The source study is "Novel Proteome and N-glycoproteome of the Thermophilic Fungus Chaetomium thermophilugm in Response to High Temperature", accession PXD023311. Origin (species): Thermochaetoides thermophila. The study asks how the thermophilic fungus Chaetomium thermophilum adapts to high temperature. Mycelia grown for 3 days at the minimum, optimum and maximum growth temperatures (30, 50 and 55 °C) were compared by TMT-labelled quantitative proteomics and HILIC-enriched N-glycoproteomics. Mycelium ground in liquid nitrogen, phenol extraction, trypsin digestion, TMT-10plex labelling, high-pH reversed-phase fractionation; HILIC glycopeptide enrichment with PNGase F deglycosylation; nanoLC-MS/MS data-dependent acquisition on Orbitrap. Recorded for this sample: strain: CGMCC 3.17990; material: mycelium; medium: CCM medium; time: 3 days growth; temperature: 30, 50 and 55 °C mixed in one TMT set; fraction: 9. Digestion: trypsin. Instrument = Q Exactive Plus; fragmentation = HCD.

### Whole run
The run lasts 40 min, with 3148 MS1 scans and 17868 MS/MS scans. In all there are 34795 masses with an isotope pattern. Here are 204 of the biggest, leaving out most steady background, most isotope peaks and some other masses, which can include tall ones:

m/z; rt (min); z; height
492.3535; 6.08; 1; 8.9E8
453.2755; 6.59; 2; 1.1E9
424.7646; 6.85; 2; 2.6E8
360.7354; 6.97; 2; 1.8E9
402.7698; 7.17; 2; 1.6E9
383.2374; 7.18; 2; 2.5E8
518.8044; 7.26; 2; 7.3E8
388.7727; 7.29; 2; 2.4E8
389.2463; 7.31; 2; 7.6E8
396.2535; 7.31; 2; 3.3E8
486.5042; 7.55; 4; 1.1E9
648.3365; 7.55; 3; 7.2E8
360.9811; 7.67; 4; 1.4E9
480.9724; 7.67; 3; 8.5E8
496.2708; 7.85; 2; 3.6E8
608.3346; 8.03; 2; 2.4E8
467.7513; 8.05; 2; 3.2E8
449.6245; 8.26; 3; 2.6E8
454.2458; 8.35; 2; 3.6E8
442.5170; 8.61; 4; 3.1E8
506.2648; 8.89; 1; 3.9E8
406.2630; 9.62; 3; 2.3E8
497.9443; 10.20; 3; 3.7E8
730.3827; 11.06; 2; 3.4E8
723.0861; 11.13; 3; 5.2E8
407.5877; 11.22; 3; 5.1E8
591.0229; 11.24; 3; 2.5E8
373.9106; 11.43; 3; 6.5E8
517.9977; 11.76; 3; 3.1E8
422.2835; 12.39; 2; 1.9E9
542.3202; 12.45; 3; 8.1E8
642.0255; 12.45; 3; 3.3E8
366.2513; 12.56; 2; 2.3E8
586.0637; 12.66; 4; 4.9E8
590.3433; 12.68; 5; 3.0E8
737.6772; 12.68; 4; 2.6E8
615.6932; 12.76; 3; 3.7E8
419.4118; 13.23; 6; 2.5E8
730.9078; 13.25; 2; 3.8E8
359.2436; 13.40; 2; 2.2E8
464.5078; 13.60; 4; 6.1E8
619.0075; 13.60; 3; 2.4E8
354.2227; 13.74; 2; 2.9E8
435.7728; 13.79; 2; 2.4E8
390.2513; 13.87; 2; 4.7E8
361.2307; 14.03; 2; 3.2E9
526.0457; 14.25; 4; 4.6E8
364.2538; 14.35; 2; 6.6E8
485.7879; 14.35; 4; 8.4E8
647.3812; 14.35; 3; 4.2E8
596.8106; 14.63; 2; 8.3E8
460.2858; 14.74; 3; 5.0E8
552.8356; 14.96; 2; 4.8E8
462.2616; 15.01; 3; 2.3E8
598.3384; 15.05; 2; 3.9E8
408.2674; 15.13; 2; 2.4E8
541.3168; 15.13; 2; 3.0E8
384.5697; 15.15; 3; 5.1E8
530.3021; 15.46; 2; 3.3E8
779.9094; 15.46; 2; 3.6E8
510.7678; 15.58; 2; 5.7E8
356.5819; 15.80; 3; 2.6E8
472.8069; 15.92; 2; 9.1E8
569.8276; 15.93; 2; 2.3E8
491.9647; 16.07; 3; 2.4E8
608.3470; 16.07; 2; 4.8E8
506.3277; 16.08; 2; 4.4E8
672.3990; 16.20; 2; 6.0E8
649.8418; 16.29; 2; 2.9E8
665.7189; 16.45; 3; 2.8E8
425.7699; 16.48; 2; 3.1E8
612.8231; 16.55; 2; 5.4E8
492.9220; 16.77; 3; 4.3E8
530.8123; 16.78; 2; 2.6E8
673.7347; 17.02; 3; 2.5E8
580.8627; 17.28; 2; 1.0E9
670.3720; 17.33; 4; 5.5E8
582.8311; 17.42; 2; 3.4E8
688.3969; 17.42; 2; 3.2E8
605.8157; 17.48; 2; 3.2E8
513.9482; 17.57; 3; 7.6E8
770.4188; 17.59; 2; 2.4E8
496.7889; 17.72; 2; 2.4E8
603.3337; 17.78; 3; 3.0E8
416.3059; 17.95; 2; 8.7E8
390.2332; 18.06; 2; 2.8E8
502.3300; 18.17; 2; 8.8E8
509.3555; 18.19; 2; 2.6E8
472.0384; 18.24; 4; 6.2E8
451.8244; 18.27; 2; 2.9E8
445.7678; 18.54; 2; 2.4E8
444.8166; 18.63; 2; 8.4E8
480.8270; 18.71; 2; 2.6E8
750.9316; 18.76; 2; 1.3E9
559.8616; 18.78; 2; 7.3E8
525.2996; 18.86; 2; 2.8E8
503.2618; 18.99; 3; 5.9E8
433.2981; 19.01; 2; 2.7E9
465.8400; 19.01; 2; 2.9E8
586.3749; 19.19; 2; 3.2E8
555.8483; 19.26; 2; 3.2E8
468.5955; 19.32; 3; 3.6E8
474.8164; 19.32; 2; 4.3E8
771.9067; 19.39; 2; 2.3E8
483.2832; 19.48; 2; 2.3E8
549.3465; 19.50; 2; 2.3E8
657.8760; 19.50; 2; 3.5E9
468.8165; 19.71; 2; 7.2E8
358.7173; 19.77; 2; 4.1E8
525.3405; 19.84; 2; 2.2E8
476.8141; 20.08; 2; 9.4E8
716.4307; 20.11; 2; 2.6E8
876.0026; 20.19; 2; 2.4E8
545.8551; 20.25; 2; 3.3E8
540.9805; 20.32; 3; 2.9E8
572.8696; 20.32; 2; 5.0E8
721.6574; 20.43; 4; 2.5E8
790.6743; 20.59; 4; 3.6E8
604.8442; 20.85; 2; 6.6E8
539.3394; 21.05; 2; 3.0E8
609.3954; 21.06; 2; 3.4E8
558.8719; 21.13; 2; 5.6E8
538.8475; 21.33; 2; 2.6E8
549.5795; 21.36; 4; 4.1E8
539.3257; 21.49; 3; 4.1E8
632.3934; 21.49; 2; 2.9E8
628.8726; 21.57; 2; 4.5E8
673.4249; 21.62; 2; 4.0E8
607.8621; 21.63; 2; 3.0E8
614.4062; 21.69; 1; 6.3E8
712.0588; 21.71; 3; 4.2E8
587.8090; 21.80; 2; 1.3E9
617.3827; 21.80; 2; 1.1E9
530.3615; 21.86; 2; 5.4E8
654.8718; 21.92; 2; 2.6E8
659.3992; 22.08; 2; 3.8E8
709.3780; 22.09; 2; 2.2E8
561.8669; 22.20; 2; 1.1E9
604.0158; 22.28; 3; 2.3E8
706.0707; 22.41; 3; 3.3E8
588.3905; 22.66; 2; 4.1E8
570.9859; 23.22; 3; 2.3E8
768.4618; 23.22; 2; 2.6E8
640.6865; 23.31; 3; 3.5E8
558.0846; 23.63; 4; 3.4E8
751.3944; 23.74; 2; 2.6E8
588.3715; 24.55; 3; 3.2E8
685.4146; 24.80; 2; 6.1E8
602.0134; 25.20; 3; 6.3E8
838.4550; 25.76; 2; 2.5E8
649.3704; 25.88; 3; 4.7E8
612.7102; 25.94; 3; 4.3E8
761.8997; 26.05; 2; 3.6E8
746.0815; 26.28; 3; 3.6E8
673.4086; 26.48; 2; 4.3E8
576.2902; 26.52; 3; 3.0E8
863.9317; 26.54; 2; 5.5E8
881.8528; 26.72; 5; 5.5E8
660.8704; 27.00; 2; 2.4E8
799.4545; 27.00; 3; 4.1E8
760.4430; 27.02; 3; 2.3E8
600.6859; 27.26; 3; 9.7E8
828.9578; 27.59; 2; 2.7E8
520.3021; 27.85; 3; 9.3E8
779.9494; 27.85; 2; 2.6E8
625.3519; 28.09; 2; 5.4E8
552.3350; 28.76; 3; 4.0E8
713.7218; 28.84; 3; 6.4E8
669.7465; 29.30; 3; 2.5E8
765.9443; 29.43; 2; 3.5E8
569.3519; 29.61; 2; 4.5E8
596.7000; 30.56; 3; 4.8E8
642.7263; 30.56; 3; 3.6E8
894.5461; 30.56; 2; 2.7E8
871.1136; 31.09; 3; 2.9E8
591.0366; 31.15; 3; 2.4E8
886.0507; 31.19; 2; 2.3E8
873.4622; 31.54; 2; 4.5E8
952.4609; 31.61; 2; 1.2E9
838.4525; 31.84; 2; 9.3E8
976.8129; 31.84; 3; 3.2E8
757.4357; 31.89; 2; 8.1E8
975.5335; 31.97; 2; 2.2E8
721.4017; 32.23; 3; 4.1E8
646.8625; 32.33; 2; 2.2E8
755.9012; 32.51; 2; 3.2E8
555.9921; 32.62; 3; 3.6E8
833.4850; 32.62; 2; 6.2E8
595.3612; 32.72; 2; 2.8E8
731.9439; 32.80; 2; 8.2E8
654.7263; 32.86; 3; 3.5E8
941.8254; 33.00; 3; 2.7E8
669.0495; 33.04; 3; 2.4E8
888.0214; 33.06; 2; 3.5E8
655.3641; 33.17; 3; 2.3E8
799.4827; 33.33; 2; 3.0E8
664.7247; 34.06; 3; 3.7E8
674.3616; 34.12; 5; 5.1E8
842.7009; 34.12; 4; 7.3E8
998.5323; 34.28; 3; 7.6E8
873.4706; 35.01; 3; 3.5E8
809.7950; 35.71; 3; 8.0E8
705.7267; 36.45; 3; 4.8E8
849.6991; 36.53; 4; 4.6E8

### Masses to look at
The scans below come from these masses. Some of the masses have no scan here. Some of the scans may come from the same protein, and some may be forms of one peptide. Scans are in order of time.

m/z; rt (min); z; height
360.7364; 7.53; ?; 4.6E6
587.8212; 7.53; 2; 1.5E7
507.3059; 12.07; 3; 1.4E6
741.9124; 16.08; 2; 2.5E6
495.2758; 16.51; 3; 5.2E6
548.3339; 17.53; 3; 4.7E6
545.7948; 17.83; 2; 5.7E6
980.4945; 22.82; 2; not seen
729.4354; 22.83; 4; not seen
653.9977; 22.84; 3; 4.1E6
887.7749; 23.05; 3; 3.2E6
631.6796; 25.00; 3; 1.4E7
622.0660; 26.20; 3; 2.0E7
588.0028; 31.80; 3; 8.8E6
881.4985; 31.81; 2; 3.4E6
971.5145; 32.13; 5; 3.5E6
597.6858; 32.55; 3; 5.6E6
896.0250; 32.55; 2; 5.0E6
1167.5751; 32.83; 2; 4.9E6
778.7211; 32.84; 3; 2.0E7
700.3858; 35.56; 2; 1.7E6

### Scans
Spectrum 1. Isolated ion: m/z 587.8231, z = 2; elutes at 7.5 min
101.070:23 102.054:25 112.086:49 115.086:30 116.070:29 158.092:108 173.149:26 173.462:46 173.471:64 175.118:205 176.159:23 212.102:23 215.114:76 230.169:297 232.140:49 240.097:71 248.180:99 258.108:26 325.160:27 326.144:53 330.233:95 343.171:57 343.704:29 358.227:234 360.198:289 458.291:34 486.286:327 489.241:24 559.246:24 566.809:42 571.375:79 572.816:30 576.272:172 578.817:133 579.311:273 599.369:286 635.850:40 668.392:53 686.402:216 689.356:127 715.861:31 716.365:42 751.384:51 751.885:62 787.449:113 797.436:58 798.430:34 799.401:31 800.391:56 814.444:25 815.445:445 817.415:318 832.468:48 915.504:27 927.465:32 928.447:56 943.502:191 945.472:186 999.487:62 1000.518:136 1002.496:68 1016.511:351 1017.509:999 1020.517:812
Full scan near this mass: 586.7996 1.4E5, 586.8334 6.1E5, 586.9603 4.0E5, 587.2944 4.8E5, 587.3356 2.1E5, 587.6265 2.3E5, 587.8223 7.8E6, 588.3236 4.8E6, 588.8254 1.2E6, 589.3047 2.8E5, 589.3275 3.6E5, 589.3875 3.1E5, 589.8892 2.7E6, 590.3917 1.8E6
Plausible peptides:
* (tmt)-QQISEQGR (confident, 99%)
Protein: EDC4-like protein pdc1 beta-propeller domain-containing protein (CTHT_0007720, G0RYS4, Chaetomium thermophilum)
Ions assigned:
101.070  Imm-Q
102.054  Imm-E
112.086  Imm-R-17
158.092  y1-17
175.118  y1
215.114  y2-17
230.169  intact tag
232.140  y2
240.097  EQ-18 internal
258.108  EQ internal
330.233  a1
343.171  y3-17
358.227  b1
360.198  y3
458.291  a2
486.286  b2
489.241  y4
559.246  y5-17
571.375  a3
576.272  y5
578.817  p-18(2+)
579.311  p-17(2+)
599.369  b3
668.392  b4-18
686.402  b4
689.356  y6
787.449  a5
797.436  b5-18
799.401  y7-18
800.391  y7-17
815.445  b5
817.415  y7
915.504  a6
943.502  b6
1000.518  b7

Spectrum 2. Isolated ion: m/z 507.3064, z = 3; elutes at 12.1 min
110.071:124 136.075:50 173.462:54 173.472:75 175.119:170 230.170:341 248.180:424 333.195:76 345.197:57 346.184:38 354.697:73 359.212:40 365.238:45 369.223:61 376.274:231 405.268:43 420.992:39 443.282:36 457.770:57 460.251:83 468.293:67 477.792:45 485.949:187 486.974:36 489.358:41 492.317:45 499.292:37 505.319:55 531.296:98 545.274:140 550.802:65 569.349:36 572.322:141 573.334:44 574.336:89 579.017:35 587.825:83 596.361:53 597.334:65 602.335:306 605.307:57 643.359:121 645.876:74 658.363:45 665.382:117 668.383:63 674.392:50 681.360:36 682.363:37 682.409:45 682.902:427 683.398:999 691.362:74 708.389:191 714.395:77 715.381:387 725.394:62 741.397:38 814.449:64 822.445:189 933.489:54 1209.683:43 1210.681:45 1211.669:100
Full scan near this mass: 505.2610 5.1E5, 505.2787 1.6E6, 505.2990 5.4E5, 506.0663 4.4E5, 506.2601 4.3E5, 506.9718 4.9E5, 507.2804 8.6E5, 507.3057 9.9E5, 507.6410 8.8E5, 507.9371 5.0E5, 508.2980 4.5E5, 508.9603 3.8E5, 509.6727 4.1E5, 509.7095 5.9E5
Plausible peptides:
* (tmt)-K(tmt)SYSGYK(tmt) (leaning, 65%)
* something else (doubtful, 35%)
Protein: Carboxypeptidase M14A (CTHT_0018930, G0S2Y4, Chaetomium thermophilum), if the peptide is right
Ions assigned:
136.075  Imm-Y
230.170  intact tag
333.195  y4-18(2+)
376.274  y1
596.361  y3
665.382  y4-18
683.398  y4
933.489  y6

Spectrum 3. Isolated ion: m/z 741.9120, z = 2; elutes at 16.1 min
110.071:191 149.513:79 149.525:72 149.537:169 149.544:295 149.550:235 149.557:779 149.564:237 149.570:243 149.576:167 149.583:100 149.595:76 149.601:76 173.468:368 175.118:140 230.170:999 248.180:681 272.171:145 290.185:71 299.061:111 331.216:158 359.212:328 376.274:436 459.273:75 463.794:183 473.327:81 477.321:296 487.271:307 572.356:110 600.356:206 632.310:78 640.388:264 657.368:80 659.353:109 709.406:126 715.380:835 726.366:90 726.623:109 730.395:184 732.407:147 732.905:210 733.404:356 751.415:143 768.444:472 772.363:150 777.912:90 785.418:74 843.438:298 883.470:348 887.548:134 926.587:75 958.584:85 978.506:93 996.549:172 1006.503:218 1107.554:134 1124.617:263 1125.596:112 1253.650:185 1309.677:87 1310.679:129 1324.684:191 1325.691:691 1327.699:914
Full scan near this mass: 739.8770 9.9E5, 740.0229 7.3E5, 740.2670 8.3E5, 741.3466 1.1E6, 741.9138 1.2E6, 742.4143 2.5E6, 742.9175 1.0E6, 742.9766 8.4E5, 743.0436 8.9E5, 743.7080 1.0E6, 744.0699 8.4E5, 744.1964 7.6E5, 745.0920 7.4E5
Plausible peptides:
* (tmt)-EQIDQYTK(tmt) (confident, 99%)
Protein: ATP dependent RNA helicase (Dob1)-like protein (CTHT_0001850, G0RZ64, Chaetomium thermophilum)
Ions assigned:
230.170  intact tag
331.216  a1
359.212  b1
376.274  y1
459.273  a2
477.321  y2
487.271  b2
572.356  a3
600.356  b3
640.388  y3
715.380  b4
732.905  p-18(2+)
733.404  p-17(2+)
751.415  y4-17
768.444  y4
843.438  b5
883.470  y5
978.506  a6
996.549  y6
1006.503  b6
1107.554  b7
1124.617  y7

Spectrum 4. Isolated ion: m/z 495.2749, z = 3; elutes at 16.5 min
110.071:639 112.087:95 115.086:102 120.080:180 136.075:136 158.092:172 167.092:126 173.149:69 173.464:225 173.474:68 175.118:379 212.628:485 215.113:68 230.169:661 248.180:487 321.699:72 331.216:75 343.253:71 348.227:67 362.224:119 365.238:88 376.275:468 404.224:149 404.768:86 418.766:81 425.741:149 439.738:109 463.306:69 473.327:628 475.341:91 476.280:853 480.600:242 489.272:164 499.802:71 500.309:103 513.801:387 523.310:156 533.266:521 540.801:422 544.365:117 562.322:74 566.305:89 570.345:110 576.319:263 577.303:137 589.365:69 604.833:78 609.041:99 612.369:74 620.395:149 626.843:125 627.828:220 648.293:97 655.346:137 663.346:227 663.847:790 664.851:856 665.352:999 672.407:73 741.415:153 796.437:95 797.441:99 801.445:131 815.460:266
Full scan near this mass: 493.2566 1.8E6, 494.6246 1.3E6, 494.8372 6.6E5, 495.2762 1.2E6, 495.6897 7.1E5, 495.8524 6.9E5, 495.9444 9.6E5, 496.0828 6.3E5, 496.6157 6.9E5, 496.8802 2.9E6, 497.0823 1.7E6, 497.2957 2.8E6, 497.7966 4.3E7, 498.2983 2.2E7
Plausible peptides: no peptide assigned

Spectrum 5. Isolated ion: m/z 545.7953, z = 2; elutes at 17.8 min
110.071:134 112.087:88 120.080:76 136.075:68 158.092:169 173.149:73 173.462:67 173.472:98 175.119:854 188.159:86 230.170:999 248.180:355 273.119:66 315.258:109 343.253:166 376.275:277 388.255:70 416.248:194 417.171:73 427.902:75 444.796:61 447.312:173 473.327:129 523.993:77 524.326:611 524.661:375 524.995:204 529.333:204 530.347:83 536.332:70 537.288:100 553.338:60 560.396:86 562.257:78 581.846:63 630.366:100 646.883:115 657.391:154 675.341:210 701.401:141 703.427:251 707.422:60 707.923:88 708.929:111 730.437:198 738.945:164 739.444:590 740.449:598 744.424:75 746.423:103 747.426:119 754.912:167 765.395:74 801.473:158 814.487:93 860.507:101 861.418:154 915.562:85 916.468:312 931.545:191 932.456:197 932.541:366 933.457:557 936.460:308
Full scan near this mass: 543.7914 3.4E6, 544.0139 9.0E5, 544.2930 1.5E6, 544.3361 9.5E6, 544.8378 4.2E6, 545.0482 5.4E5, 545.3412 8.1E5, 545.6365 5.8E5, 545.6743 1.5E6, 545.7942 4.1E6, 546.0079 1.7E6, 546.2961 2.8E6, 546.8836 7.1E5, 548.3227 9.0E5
Plausible peptides:
* (tmt)-WLQSGDR (leaning, 70%)
* something else (doubtful, 30%)
Protein: EDC4-like protein pdc1 beta-propeller domain-containing protein (CTHT_0007720, G0RYS4, Chaetomium thermophilum), if the peptide is right
Ions assigned:
112.087  Imm-R-17
158.092  y1-17
175.119  y1
230.170  intact tag
273.119  y2-17
388.255  a1
416.248  b1
417.171  y4-17
529.333  b2
562.257  y5
657.391  b3
675.341  y6
744.424  b4
916.468  b6

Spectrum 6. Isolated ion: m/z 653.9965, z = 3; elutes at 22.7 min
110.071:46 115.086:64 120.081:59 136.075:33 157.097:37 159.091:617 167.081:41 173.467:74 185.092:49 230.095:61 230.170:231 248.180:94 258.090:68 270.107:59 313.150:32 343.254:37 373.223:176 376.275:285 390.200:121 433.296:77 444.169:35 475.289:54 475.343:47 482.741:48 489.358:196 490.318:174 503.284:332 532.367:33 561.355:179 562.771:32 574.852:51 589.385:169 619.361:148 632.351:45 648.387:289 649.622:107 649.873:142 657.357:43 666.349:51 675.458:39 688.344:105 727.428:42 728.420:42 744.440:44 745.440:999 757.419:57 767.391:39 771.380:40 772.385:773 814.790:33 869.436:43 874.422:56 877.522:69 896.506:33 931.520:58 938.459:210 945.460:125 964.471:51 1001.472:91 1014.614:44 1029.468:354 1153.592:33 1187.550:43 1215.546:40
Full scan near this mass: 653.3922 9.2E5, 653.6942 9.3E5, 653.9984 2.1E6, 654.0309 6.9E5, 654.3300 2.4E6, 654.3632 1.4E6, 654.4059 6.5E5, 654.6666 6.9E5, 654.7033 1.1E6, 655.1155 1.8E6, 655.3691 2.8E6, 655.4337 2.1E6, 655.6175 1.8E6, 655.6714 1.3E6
Plausible peptides:
* (tmt)-C(cam)IPGDPC(cam)WPSANK(tmt) (confident, 99%)
Protein: FAD-binding PCMH-type domain-containing protein (CTHT_0000580, G0RYU2, Chaetomium thermophilum)
Ions assigned:
157.097  PS-28 internal
159.091  Imm-W
167.081  PS-18 internal
185.092  PS internal
230.095  PC(cam)-28 internal
230.170  intact tag
258.090  PC(cam) internal
270.107  PGD internal
373.223  y5(2+)
376.275  y1
390.200  b1
444.169  PC(cam)W internal
475.289  a2
490.318  y2
503.284  b2
561.355  y3
648.387  y4
657.357  b4
727.428  y5-18
728.420  y5-17
745.440  y5
772.385  b5
869.436  b6
931.520  y6
1001.472  a7
1029.468  b7
1187.550  a8
1215.546  b8

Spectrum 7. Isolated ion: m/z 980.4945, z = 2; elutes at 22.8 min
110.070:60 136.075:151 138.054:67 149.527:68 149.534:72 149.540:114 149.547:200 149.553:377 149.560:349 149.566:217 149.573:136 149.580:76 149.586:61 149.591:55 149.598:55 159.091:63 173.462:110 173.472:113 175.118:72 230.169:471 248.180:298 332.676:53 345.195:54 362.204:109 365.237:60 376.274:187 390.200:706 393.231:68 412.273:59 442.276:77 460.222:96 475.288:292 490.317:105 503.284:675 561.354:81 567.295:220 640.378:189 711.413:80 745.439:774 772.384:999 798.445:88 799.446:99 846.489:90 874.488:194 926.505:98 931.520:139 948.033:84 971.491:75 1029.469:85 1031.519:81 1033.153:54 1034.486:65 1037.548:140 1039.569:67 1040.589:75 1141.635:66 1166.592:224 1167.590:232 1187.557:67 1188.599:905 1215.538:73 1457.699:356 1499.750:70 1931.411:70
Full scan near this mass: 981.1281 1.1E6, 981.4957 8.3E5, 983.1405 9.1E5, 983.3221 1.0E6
The same neutral mass as scan 6, at another charge and at about the same time. Recurring here: that scan's b5, b7, b8, y1, y2, y3, y5 and y6.
Plausible peptides:
* (tmt)-C(cam)IPGDPC(cam)WPSANK(tmt) (confident, 99%)
Protein: FAD-binding PCMH-type domain-containing protein (CTHT_0000580, G0RYU2, Chaetomium thermophilum)
Ions assigned:
159.091  Imm-W
230.169  intact tag
362.204  a1
376.274  y1
390.200  b1
475.288  a2
490.317  y2
503.284  b2
561.354  y3
745.439  y5
772.384  b5
931.520  y6
971.491  p-18(2+)
1029.469  b7
1187.557  a8
1188.599  y8
1215.538  b8
1457.699  y11

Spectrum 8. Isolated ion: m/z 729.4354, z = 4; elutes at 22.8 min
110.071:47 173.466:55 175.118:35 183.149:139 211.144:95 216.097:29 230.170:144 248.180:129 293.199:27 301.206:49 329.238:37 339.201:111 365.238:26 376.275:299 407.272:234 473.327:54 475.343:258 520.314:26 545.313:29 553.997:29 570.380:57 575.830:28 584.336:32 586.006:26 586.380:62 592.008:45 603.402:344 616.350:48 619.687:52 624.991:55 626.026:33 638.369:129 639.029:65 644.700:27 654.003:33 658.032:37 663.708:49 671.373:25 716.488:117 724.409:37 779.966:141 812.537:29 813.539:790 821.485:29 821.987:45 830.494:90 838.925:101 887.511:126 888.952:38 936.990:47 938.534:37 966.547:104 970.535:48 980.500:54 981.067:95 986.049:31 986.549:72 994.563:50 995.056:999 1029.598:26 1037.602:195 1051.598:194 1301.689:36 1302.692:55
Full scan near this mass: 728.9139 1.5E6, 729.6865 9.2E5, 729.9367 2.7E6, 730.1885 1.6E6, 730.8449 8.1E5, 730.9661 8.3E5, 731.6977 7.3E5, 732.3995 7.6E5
Plausible peptides:
* (tmt)-VSEALHAGRPVIVTNTGGIPLQVK(tmt) (confident, 99%)
Protein: Trehalose synthase-like protein (CTHT_0019540, G0S338, Chaetomium thermophilum)
Ions assigned:
110.071  Imm-H
183.149  IP-28 internal
211.144  IP internal
216.097  TN internal
230.170  intact tag
329.238  b1
339.201  PLQ internal
376.275  y1
407.272  y5(2+)
475.343  y2
520.314  b13(3+)
545.313  b3
553.997  b14(3+)
575.830  b9(2+)
586.380  y3-17
592.008  b15(3+)
603.402  y3
616.350  b4
644.700  b17(3+)
663.708  b18(3+)
716.488  y4
779.966  b13(2+)
813.539  y5
821.485  b14-18(2+)
821.987  b14-18(2+) isotope
830.494  b14(2+)
887.511  b15(2+)
966.547  b17(2+)
986.049  b18-18(2+)
986.549  b18-17(2+)
995.056  b18(2+)
1051.598  b19(2+)

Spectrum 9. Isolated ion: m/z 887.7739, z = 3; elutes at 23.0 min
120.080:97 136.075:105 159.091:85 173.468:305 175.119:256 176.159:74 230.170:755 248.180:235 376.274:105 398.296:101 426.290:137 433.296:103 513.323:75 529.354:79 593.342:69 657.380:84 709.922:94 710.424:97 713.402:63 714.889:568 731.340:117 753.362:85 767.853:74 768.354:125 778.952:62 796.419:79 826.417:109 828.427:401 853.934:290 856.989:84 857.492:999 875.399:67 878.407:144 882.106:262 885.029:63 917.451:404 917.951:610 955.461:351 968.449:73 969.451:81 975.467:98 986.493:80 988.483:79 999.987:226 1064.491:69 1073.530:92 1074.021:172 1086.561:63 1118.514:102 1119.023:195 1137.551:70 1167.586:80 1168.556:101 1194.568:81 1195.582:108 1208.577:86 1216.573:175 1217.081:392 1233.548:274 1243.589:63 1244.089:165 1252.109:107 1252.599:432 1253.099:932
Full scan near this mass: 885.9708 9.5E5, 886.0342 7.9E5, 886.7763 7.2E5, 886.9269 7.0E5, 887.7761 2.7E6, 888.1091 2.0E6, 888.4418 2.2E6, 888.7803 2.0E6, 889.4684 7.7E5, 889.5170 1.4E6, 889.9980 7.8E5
Plausible peptides: none found

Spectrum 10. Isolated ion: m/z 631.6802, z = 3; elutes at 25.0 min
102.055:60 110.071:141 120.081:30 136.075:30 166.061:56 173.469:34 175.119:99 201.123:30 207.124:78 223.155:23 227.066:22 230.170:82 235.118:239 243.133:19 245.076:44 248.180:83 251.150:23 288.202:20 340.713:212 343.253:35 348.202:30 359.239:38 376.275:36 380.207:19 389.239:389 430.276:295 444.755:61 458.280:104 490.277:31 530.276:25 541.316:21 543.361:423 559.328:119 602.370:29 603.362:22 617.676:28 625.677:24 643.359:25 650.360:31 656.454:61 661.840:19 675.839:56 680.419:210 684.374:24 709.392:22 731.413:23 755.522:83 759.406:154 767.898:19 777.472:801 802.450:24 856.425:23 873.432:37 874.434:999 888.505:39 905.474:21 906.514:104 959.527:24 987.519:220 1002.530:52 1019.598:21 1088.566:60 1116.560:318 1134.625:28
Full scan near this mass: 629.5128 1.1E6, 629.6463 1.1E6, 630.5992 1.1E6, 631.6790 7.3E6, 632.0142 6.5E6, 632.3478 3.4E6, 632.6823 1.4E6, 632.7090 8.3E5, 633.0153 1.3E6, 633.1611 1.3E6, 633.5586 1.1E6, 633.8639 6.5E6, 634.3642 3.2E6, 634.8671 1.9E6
Plausible peptides:
* (tmt)-LDTAEDLEPHIAALR (confident, 99%)
Protein: Putative GTPase activating protein (CTHT_0054710, G0SBT4, Chaetomium thermophilum)
Ions assigned:
102.055  Imm-E
110.071  Imm-H
175.119  y1
207.124  PH-28 internal
223.155  HI-28 internal
227.066  ED-18 internal
230.170  intact tag
235.118  PH internal
243.133  LE internal
245.076  ED internal
251.150  HI internal
288.202  y2
340.713  y6(2+)
343.253  b1
348.202  PHI internal
359.239  y3
389.239  y7(2+)
430.276  y4
444.755  y8-18(2+)
458.280  b2
490.277  PHIAA internal
541.316  b3-18
543.361  y5
559.328  b3
603.362  PHIAAL internal
625.677  p-18(3+)
675.839  b10(2+)
680.419  y6
731.413  a5
759.406  b5
767.898  b12(2+)
777.472  y7
856.425  b6-18
874.434  b6
888.505  y8-18
906.514  y8
959.527  a7
987.519  b7
1019.598  y9
1088.566  a8
1116.560  b8
1134.625  y10

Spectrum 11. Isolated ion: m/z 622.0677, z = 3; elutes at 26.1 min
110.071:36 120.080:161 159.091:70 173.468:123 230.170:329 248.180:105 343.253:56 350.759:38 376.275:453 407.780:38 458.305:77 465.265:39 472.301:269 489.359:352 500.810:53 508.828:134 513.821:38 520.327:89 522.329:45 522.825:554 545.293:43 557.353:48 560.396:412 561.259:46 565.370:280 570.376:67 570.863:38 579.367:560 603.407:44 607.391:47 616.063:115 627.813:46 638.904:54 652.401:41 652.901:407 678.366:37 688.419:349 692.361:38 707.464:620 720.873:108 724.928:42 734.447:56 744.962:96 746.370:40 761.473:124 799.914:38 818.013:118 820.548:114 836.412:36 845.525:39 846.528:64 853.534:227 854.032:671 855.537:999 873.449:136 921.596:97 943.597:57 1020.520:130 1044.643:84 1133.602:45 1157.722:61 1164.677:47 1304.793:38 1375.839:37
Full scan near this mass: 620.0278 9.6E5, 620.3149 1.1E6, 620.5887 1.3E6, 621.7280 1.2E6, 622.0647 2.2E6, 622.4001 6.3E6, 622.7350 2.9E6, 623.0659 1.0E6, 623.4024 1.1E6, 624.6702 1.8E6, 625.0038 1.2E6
Plausible peptides:
* (tmt)-LK(tmt)GGETIFALK(tmt) (confident, 99%)
Protein: Protein kinase domain-containing protein (CTHT_0070670, G0SHN5, Chaetomium thermophilum)
Ions assigned:
120.080  Imm-F
230.170  intact tag
343.253  b1
350.759  b2(2+)
376.275  y1
407.780  b4(2+)
472.301  b5(2+)
489.359  y2
513.821  b6-18(2+)
522.825  b6(2+)
560.396  y3
579.367  b7(2+)
616.063  p-18(3+)
652.901  b8(2+)
688.419  b9(2+)
707.464  y4
744.962  b10(2+)
761.473  y10(2+)
820.548  y5
921.596  y6
943.597  b5
1044.643  b6
1157.722  b7
1164.677  y9
1304.793  b8
1375.839  b9

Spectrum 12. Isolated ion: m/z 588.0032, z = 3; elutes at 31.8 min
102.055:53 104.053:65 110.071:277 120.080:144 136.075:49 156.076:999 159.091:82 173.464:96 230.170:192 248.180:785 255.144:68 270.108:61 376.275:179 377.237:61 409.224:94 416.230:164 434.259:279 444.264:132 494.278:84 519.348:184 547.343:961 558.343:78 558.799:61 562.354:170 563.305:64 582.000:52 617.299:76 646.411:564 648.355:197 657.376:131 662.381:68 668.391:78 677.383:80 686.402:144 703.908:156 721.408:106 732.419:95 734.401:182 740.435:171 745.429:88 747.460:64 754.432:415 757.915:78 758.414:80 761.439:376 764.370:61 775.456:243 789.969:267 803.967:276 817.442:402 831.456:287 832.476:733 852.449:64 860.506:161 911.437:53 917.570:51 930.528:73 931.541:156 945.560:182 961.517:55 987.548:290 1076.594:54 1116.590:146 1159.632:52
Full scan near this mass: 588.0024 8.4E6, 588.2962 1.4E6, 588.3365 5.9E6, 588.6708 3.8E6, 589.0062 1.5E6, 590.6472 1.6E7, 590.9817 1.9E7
Plausible peptides:
* (tmt)-VN(deam)GFLVAPGDWK(tmt) (confident, 98%)
Protein: Trehalose synthase-like protein (CTHT_0019540, G0S338, Chaetomium thermophilum)
Ions assigned:
120.080  Imm-F
159.091  Imm-W
230.170  intact tag
376.275  y1
416.230  y5(2+)
444.264  b2
562.354  y2
582.000  p-18(3+)
648.355  b4
677.383  y3
734.401  y4
761.439  b5
831.456  y5
860.506  b6
931.541  b7

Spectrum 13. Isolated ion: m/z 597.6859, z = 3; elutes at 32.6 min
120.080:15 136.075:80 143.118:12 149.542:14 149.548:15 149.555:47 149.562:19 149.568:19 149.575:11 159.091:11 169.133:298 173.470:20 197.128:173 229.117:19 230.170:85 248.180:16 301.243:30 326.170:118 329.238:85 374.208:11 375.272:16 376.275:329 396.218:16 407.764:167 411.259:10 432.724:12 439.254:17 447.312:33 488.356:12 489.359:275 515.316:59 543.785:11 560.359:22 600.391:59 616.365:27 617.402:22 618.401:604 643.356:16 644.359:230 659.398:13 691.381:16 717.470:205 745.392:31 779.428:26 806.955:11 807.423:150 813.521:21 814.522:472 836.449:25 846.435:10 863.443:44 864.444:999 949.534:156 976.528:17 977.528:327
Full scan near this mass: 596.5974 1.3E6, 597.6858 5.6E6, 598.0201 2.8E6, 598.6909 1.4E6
Plausible peptides:
* (tmt)-VWEYGIPVEIK(tmt) (confident, 99%)
Protein: Uncharacterized protein (CTHT_0017830, G0S2N1, Chaetomium thermophilum)
Ions assigned:
136.075  Imm-Y
159.091  Imm-W
169.133  PV-28 internal
197.128  PV internal
229.117  VE internal
230.170  intact tag
301.243  a1
326.170  PVE internal
329.238  b1
376.275  y1
407.764  y5(2+)
439.254  IPVE internal
489.359  y2
515.316  b2
600.391  y3-18
616.365  a3
618.401  y3
644.359  b3
717.470  y4
779.428  a4
807.423  b4
814.522  y5
836.449  a5
846.435  b5-18
864.444  b5
949.534  a6
977.528  b6

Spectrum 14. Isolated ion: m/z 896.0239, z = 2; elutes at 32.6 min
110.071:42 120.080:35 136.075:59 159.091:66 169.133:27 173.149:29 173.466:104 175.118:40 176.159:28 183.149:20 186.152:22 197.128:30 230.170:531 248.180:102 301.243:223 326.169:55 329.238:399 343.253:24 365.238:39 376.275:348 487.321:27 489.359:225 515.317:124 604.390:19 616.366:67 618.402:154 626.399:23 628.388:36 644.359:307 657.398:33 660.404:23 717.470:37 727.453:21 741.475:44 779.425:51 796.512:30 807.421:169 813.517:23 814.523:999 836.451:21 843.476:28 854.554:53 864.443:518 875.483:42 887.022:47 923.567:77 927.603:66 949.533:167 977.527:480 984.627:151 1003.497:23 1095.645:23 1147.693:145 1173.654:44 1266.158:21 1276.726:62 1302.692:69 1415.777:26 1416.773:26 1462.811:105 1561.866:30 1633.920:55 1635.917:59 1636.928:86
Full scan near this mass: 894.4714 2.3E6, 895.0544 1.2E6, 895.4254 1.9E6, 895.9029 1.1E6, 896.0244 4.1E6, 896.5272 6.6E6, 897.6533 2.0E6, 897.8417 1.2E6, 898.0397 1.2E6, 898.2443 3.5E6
The same neutral mass as scan 13, at another charge and at about the same time. Recurring here: that scan's b4, b5, b6, y1, y2, y3, y4 and y5.
Plausible peptides:
* (tmt)-VWEYGIPVEIK(tmt) (confident, 99%)
Protein: Uncharacterized protein (CTHT_0017830, G0S2N1, Chaetomium thermophilum)
Ions assigned:
136.075  Imm-Y
159.091  Imm-W
169.133  PV-28 internal
197.128  PV internal
230.170  intact tag
301.243  a1
326.169  PVE internal
329.238  b1
376.275  y1
487.321  a2
489.359  y2
515.317  b2
616.366  a3
618.402  y3
644.359  b3
717.470  y4
779.425  a4
796.512  y5-18
807.421  b4
814.523  y5
836.451  a5
864.443  b5
887.022  p-18(2+)
927.603  y6
949.533  a6
977.527  b6
984.627  y7
1147.693  y8
1173.654  b8
1276.726  y9
1302.692  b9
1415.777  b10
1416.773  b10 isotope
1462.811  y10

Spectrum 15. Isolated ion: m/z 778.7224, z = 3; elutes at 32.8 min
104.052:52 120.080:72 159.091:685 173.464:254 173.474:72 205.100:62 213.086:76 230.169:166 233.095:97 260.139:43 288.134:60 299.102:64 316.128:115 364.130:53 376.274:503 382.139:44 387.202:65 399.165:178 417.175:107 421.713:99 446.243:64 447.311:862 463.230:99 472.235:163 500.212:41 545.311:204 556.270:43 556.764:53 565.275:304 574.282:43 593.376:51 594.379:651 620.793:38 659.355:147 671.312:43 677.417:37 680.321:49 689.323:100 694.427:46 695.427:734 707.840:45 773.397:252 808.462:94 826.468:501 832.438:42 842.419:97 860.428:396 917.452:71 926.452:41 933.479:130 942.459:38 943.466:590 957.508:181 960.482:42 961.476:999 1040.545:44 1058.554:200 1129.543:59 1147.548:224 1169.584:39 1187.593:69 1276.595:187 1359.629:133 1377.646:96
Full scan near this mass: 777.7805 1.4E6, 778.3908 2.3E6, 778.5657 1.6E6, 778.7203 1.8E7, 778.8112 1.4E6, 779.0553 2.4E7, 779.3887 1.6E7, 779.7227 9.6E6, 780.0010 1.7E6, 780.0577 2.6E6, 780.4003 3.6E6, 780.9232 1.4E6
Plausible peptides:
* (tmt)-DTVNNSTWETMMTFAK(tmt) (confident, 99%)
Protein: Trehalose synthase-like protein (CTHT_0019540, G0S338, Chaetomium thermophilum)
Ions assigned:
104.052  Imm-M
120.080  Imm-F
159.091  Imm-W
205.100  TM-28 internal
230.169  intact tag
233.095  TM internal
260.139  TW-28 internal
288.134  TW internal
316.128  WE internal
376.274  y1
399.165  TWE-18 internal
417.175  TWE internal
446.243  b2
447.311  y2
545.311  b3
594.379  y3
659.355  b4
677.417  y4-18
695.427  y4
773.397  b5
808.462  y5-18
826.468  y5
832.438  a6
842.419  b6-18
860.428  b6
933.479  a7
943.466  b7-18
957.508  y6
961.476  b7
1040.545  y7-18
1058.554  y7
1129.543  b8-18
1147.548  b8
1169.584  y8-18
1187.593  y8
1276.595  b9
1359.629  b10-18
1377.646  b10

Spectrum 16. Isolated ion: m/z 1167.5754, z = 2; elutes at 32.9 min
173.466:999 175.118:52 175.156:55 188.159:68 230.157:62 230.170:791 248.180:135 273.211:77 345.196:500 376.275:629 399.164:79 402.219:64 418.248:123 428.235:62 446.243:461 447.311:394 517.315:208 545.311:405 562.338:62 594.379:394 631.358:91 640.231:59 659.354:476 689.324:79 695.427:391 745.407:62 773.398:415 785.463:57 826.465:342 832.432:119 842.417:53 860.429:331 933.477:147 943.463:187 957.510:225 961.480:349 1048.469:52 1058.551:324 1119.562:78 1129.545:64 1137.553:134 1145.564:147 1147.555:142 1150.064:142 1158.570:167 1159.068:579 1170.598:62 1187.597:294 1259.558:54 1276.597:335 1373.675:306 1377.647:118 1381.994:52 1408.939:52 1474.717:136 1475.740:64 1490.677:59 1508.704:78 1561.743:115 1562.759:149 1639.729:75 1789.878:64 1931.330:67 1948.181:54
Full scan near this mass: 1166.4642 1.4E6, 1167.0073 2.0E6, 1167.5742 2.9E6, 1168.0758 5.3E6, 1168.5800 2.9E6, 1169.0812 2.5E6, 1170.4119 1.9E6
Same neutral mass as scan 15, at another charge and at about the same time. The peaks in common include scan 15's y1, y2, y3, y4, y5, y6, y7 and y8.
Plausible peptides:
* (tmt)-DTVNNSTWETMMTFAK(tmt) (confident, 99%)
Protein: Trehalose synthase-like protein (CTHT_0019540, G0S338, Chaetomium thermophilum)
Ions assigned:
230.170  intact tag
345.196  b1
376.275  y1
418.248  a2
428.235  b2-18
446.243  b2
447.311  y2
517.315  a3
545.311  b3
594.379  y3
631.358  a4
659.354  b4
695.427  y4
745.407  a5
773.398  b5
826.465  y5
832.432  a6
842.417  b6-18
860.429  b6
933.477  a7
943.463  b7-18
957.510  y6
961.480  b7
1058.551  y7
1119.562  a8
1129.545  b8-18
1147.555  b8
1158.570  p-18(2+)
1159.068  p-17(2+)
1187.597  y8
1276.597  b9
1373.675  y9
1377.647  b10
1474.717  y10
1490.677  b11-18
1561.743  y11
1562.759  y11 isotope
1639.729  b12

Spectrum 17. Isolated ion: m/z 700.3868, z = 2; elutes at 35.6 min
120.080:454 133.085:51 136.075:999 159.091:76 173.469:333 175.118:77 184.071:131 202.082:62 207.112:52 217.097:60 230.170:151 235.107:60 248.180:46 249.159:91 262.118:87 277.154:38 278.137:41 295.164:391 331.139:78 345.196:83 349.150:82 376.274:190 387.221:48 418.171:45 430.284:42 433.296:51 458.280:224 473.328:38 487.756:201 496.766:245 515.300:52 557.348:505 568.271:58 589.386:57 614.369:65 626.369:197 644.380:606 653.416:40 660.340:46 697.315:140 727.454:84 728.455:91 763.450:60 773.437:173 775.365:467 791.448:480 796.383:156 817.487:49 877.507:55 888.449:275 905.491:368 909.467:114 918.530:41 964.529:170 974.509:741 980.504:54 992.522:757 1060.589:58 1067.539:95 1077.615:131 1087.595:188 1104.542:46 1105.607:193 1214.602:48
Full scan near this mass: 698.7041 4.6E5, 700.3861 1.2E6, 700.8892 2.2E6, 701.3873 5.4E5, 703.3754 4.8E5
Plausible peptides:
* (tmt)-DIVSFNSLYL (confident, 99%)
Protein: ATP dependent RNA helicase (Dob1)-like protein (CTHT_0001850, G0RZ64, Chaetomium thermophilum)
Ions assigned:
120.080  Imm-F
136.075  Imm-Y
184.071  NS-18 internal
202.082  NS internal
207.112  SF-28 internal
217.097  SF-18 internal
230.170  intact tag
235.107  SF internal
262.118  FN internal
277.154  y2-18
295.164  y2
331.139  SFN-18 internal
345.196  b1
349.150  SFN internal
430.284  a2
458.280  b2
557.348  b3
626.369  b4-18
644.380  b4
763.450  a5
773.437  b5-18
791.448  b5
905.491  b6
964.529  a7
974.509  b7-18
992.522  b7
1077.615  a8
1087.595  b8-18
1105.607  b8

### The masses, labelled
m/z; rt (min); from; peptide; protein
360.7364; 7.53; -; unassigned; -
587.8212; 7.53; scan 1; (tmt)-QQISEQGR; EDC4-like protein pdc1 beta-propeller domain-containing protein (G0RYS4)
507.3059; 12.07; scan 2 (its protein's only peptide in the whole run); (tmt)-K(tmt)SYSGYK(tmt) (uncertain); Carboxypeptidase M14A (G0S2Y4), if the peptide is right (rests on one peptide)
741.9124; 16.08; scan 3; (tmt)-EQIDQYTK(tmt); ATP dependent RNA helicase (Dob1)-like protein (G0RZ64)
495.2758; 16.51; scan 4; unassigned; -
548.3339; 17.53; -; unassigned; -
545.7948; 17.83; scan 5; (tmt)-WLQSGDR (uncertain); EDC4-like protein pdc1 beta-propeller domain-containing protein (G0RYS4), if the peptide is right
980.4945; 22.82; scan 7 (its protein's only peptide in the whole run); (tmt)-C(cam)IPGDPC(cam)WPSANK(tmt); FAD-binding PCMH-type domain-containing protein (G0RYU2) (rests on one peptide)
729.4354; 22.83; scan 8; (tmt)-VSEALHAGRPVIVTNTGGIPLQVK(tmt); Trehalose synthase-like protein (G0S338)
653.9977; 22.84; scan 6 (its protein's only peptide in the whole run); (tmt)-C(cam)IPGDPC(cam)WPSANK(tmt); FAD-binding PCMH-type domain-containing protein (G0RYU2) (rests on one peptide)
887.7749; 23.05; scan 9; unassigned; -
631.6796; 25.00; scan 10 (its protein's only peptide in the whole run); (tmt)-LDTAEDLEPHIAALR; Putative GTPase activating protein (G0SBT4) (rests on one peptide)
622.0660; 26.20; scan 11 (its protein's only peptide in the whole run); (tmt)-LK(tmt)GGETIFALK(tmt); Protein kinase domain-containing protein (G0SHN5) (rests on one peptide)
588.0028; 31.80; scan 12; (tmt)-VN(deam)GFLVAPGDWK(tmt); Trehalose synthase-like protein (G0S338)
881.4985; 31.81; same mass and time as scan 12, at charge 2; (tmt)-VN(deam)GFLVAPGDWK(tmt); Trehalose synthase-like protein (G0S338)
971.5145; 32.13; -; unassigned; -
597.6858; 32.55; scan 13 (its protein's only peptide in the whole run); (tmt)-VWEYGIPVEIK(tmt); Uncharacterized protein (G0S2N1) (rests on one peptide)
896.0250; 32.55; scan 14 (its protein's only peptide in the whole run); (tmt)-VWEYGIPVEIK(tmt); Uncharacterized protein (G0S2N1) (rests on one peptide)
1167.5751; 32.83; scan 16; (tmt)-DTVNNSTWETMMTFAK(tmt); Trehalose synthase-like protein (G0S338)
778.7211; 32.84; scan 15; (tmt)-DTVNNSTWETMMTFAK(tmt); Trehalose synthase-like protein (G0S338)
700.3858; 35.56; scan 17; (tmt)-DIVSFNSLYL; ATP dependent RNA helicase (Dob1)-like protein (G0RZ64)

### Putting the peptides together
- Scans 3 and 17: 2 peptides of ATP dependent RNA helicase (Dob1)-like protein (CTHT_0001850, G0RZ64, Chaetomium thermophilum). These scans cover residues 666-673 and 1088-1097 of its 1097 residues.
- Scans 8, 12, 15 and 16: 3 peptides of Trehalose synthase-like protein (CTHT_0019540, G0S338, Chaetomium thermophilum). These scans cover residues 519-534, 877-900 and 903-914 of its 1039 residues.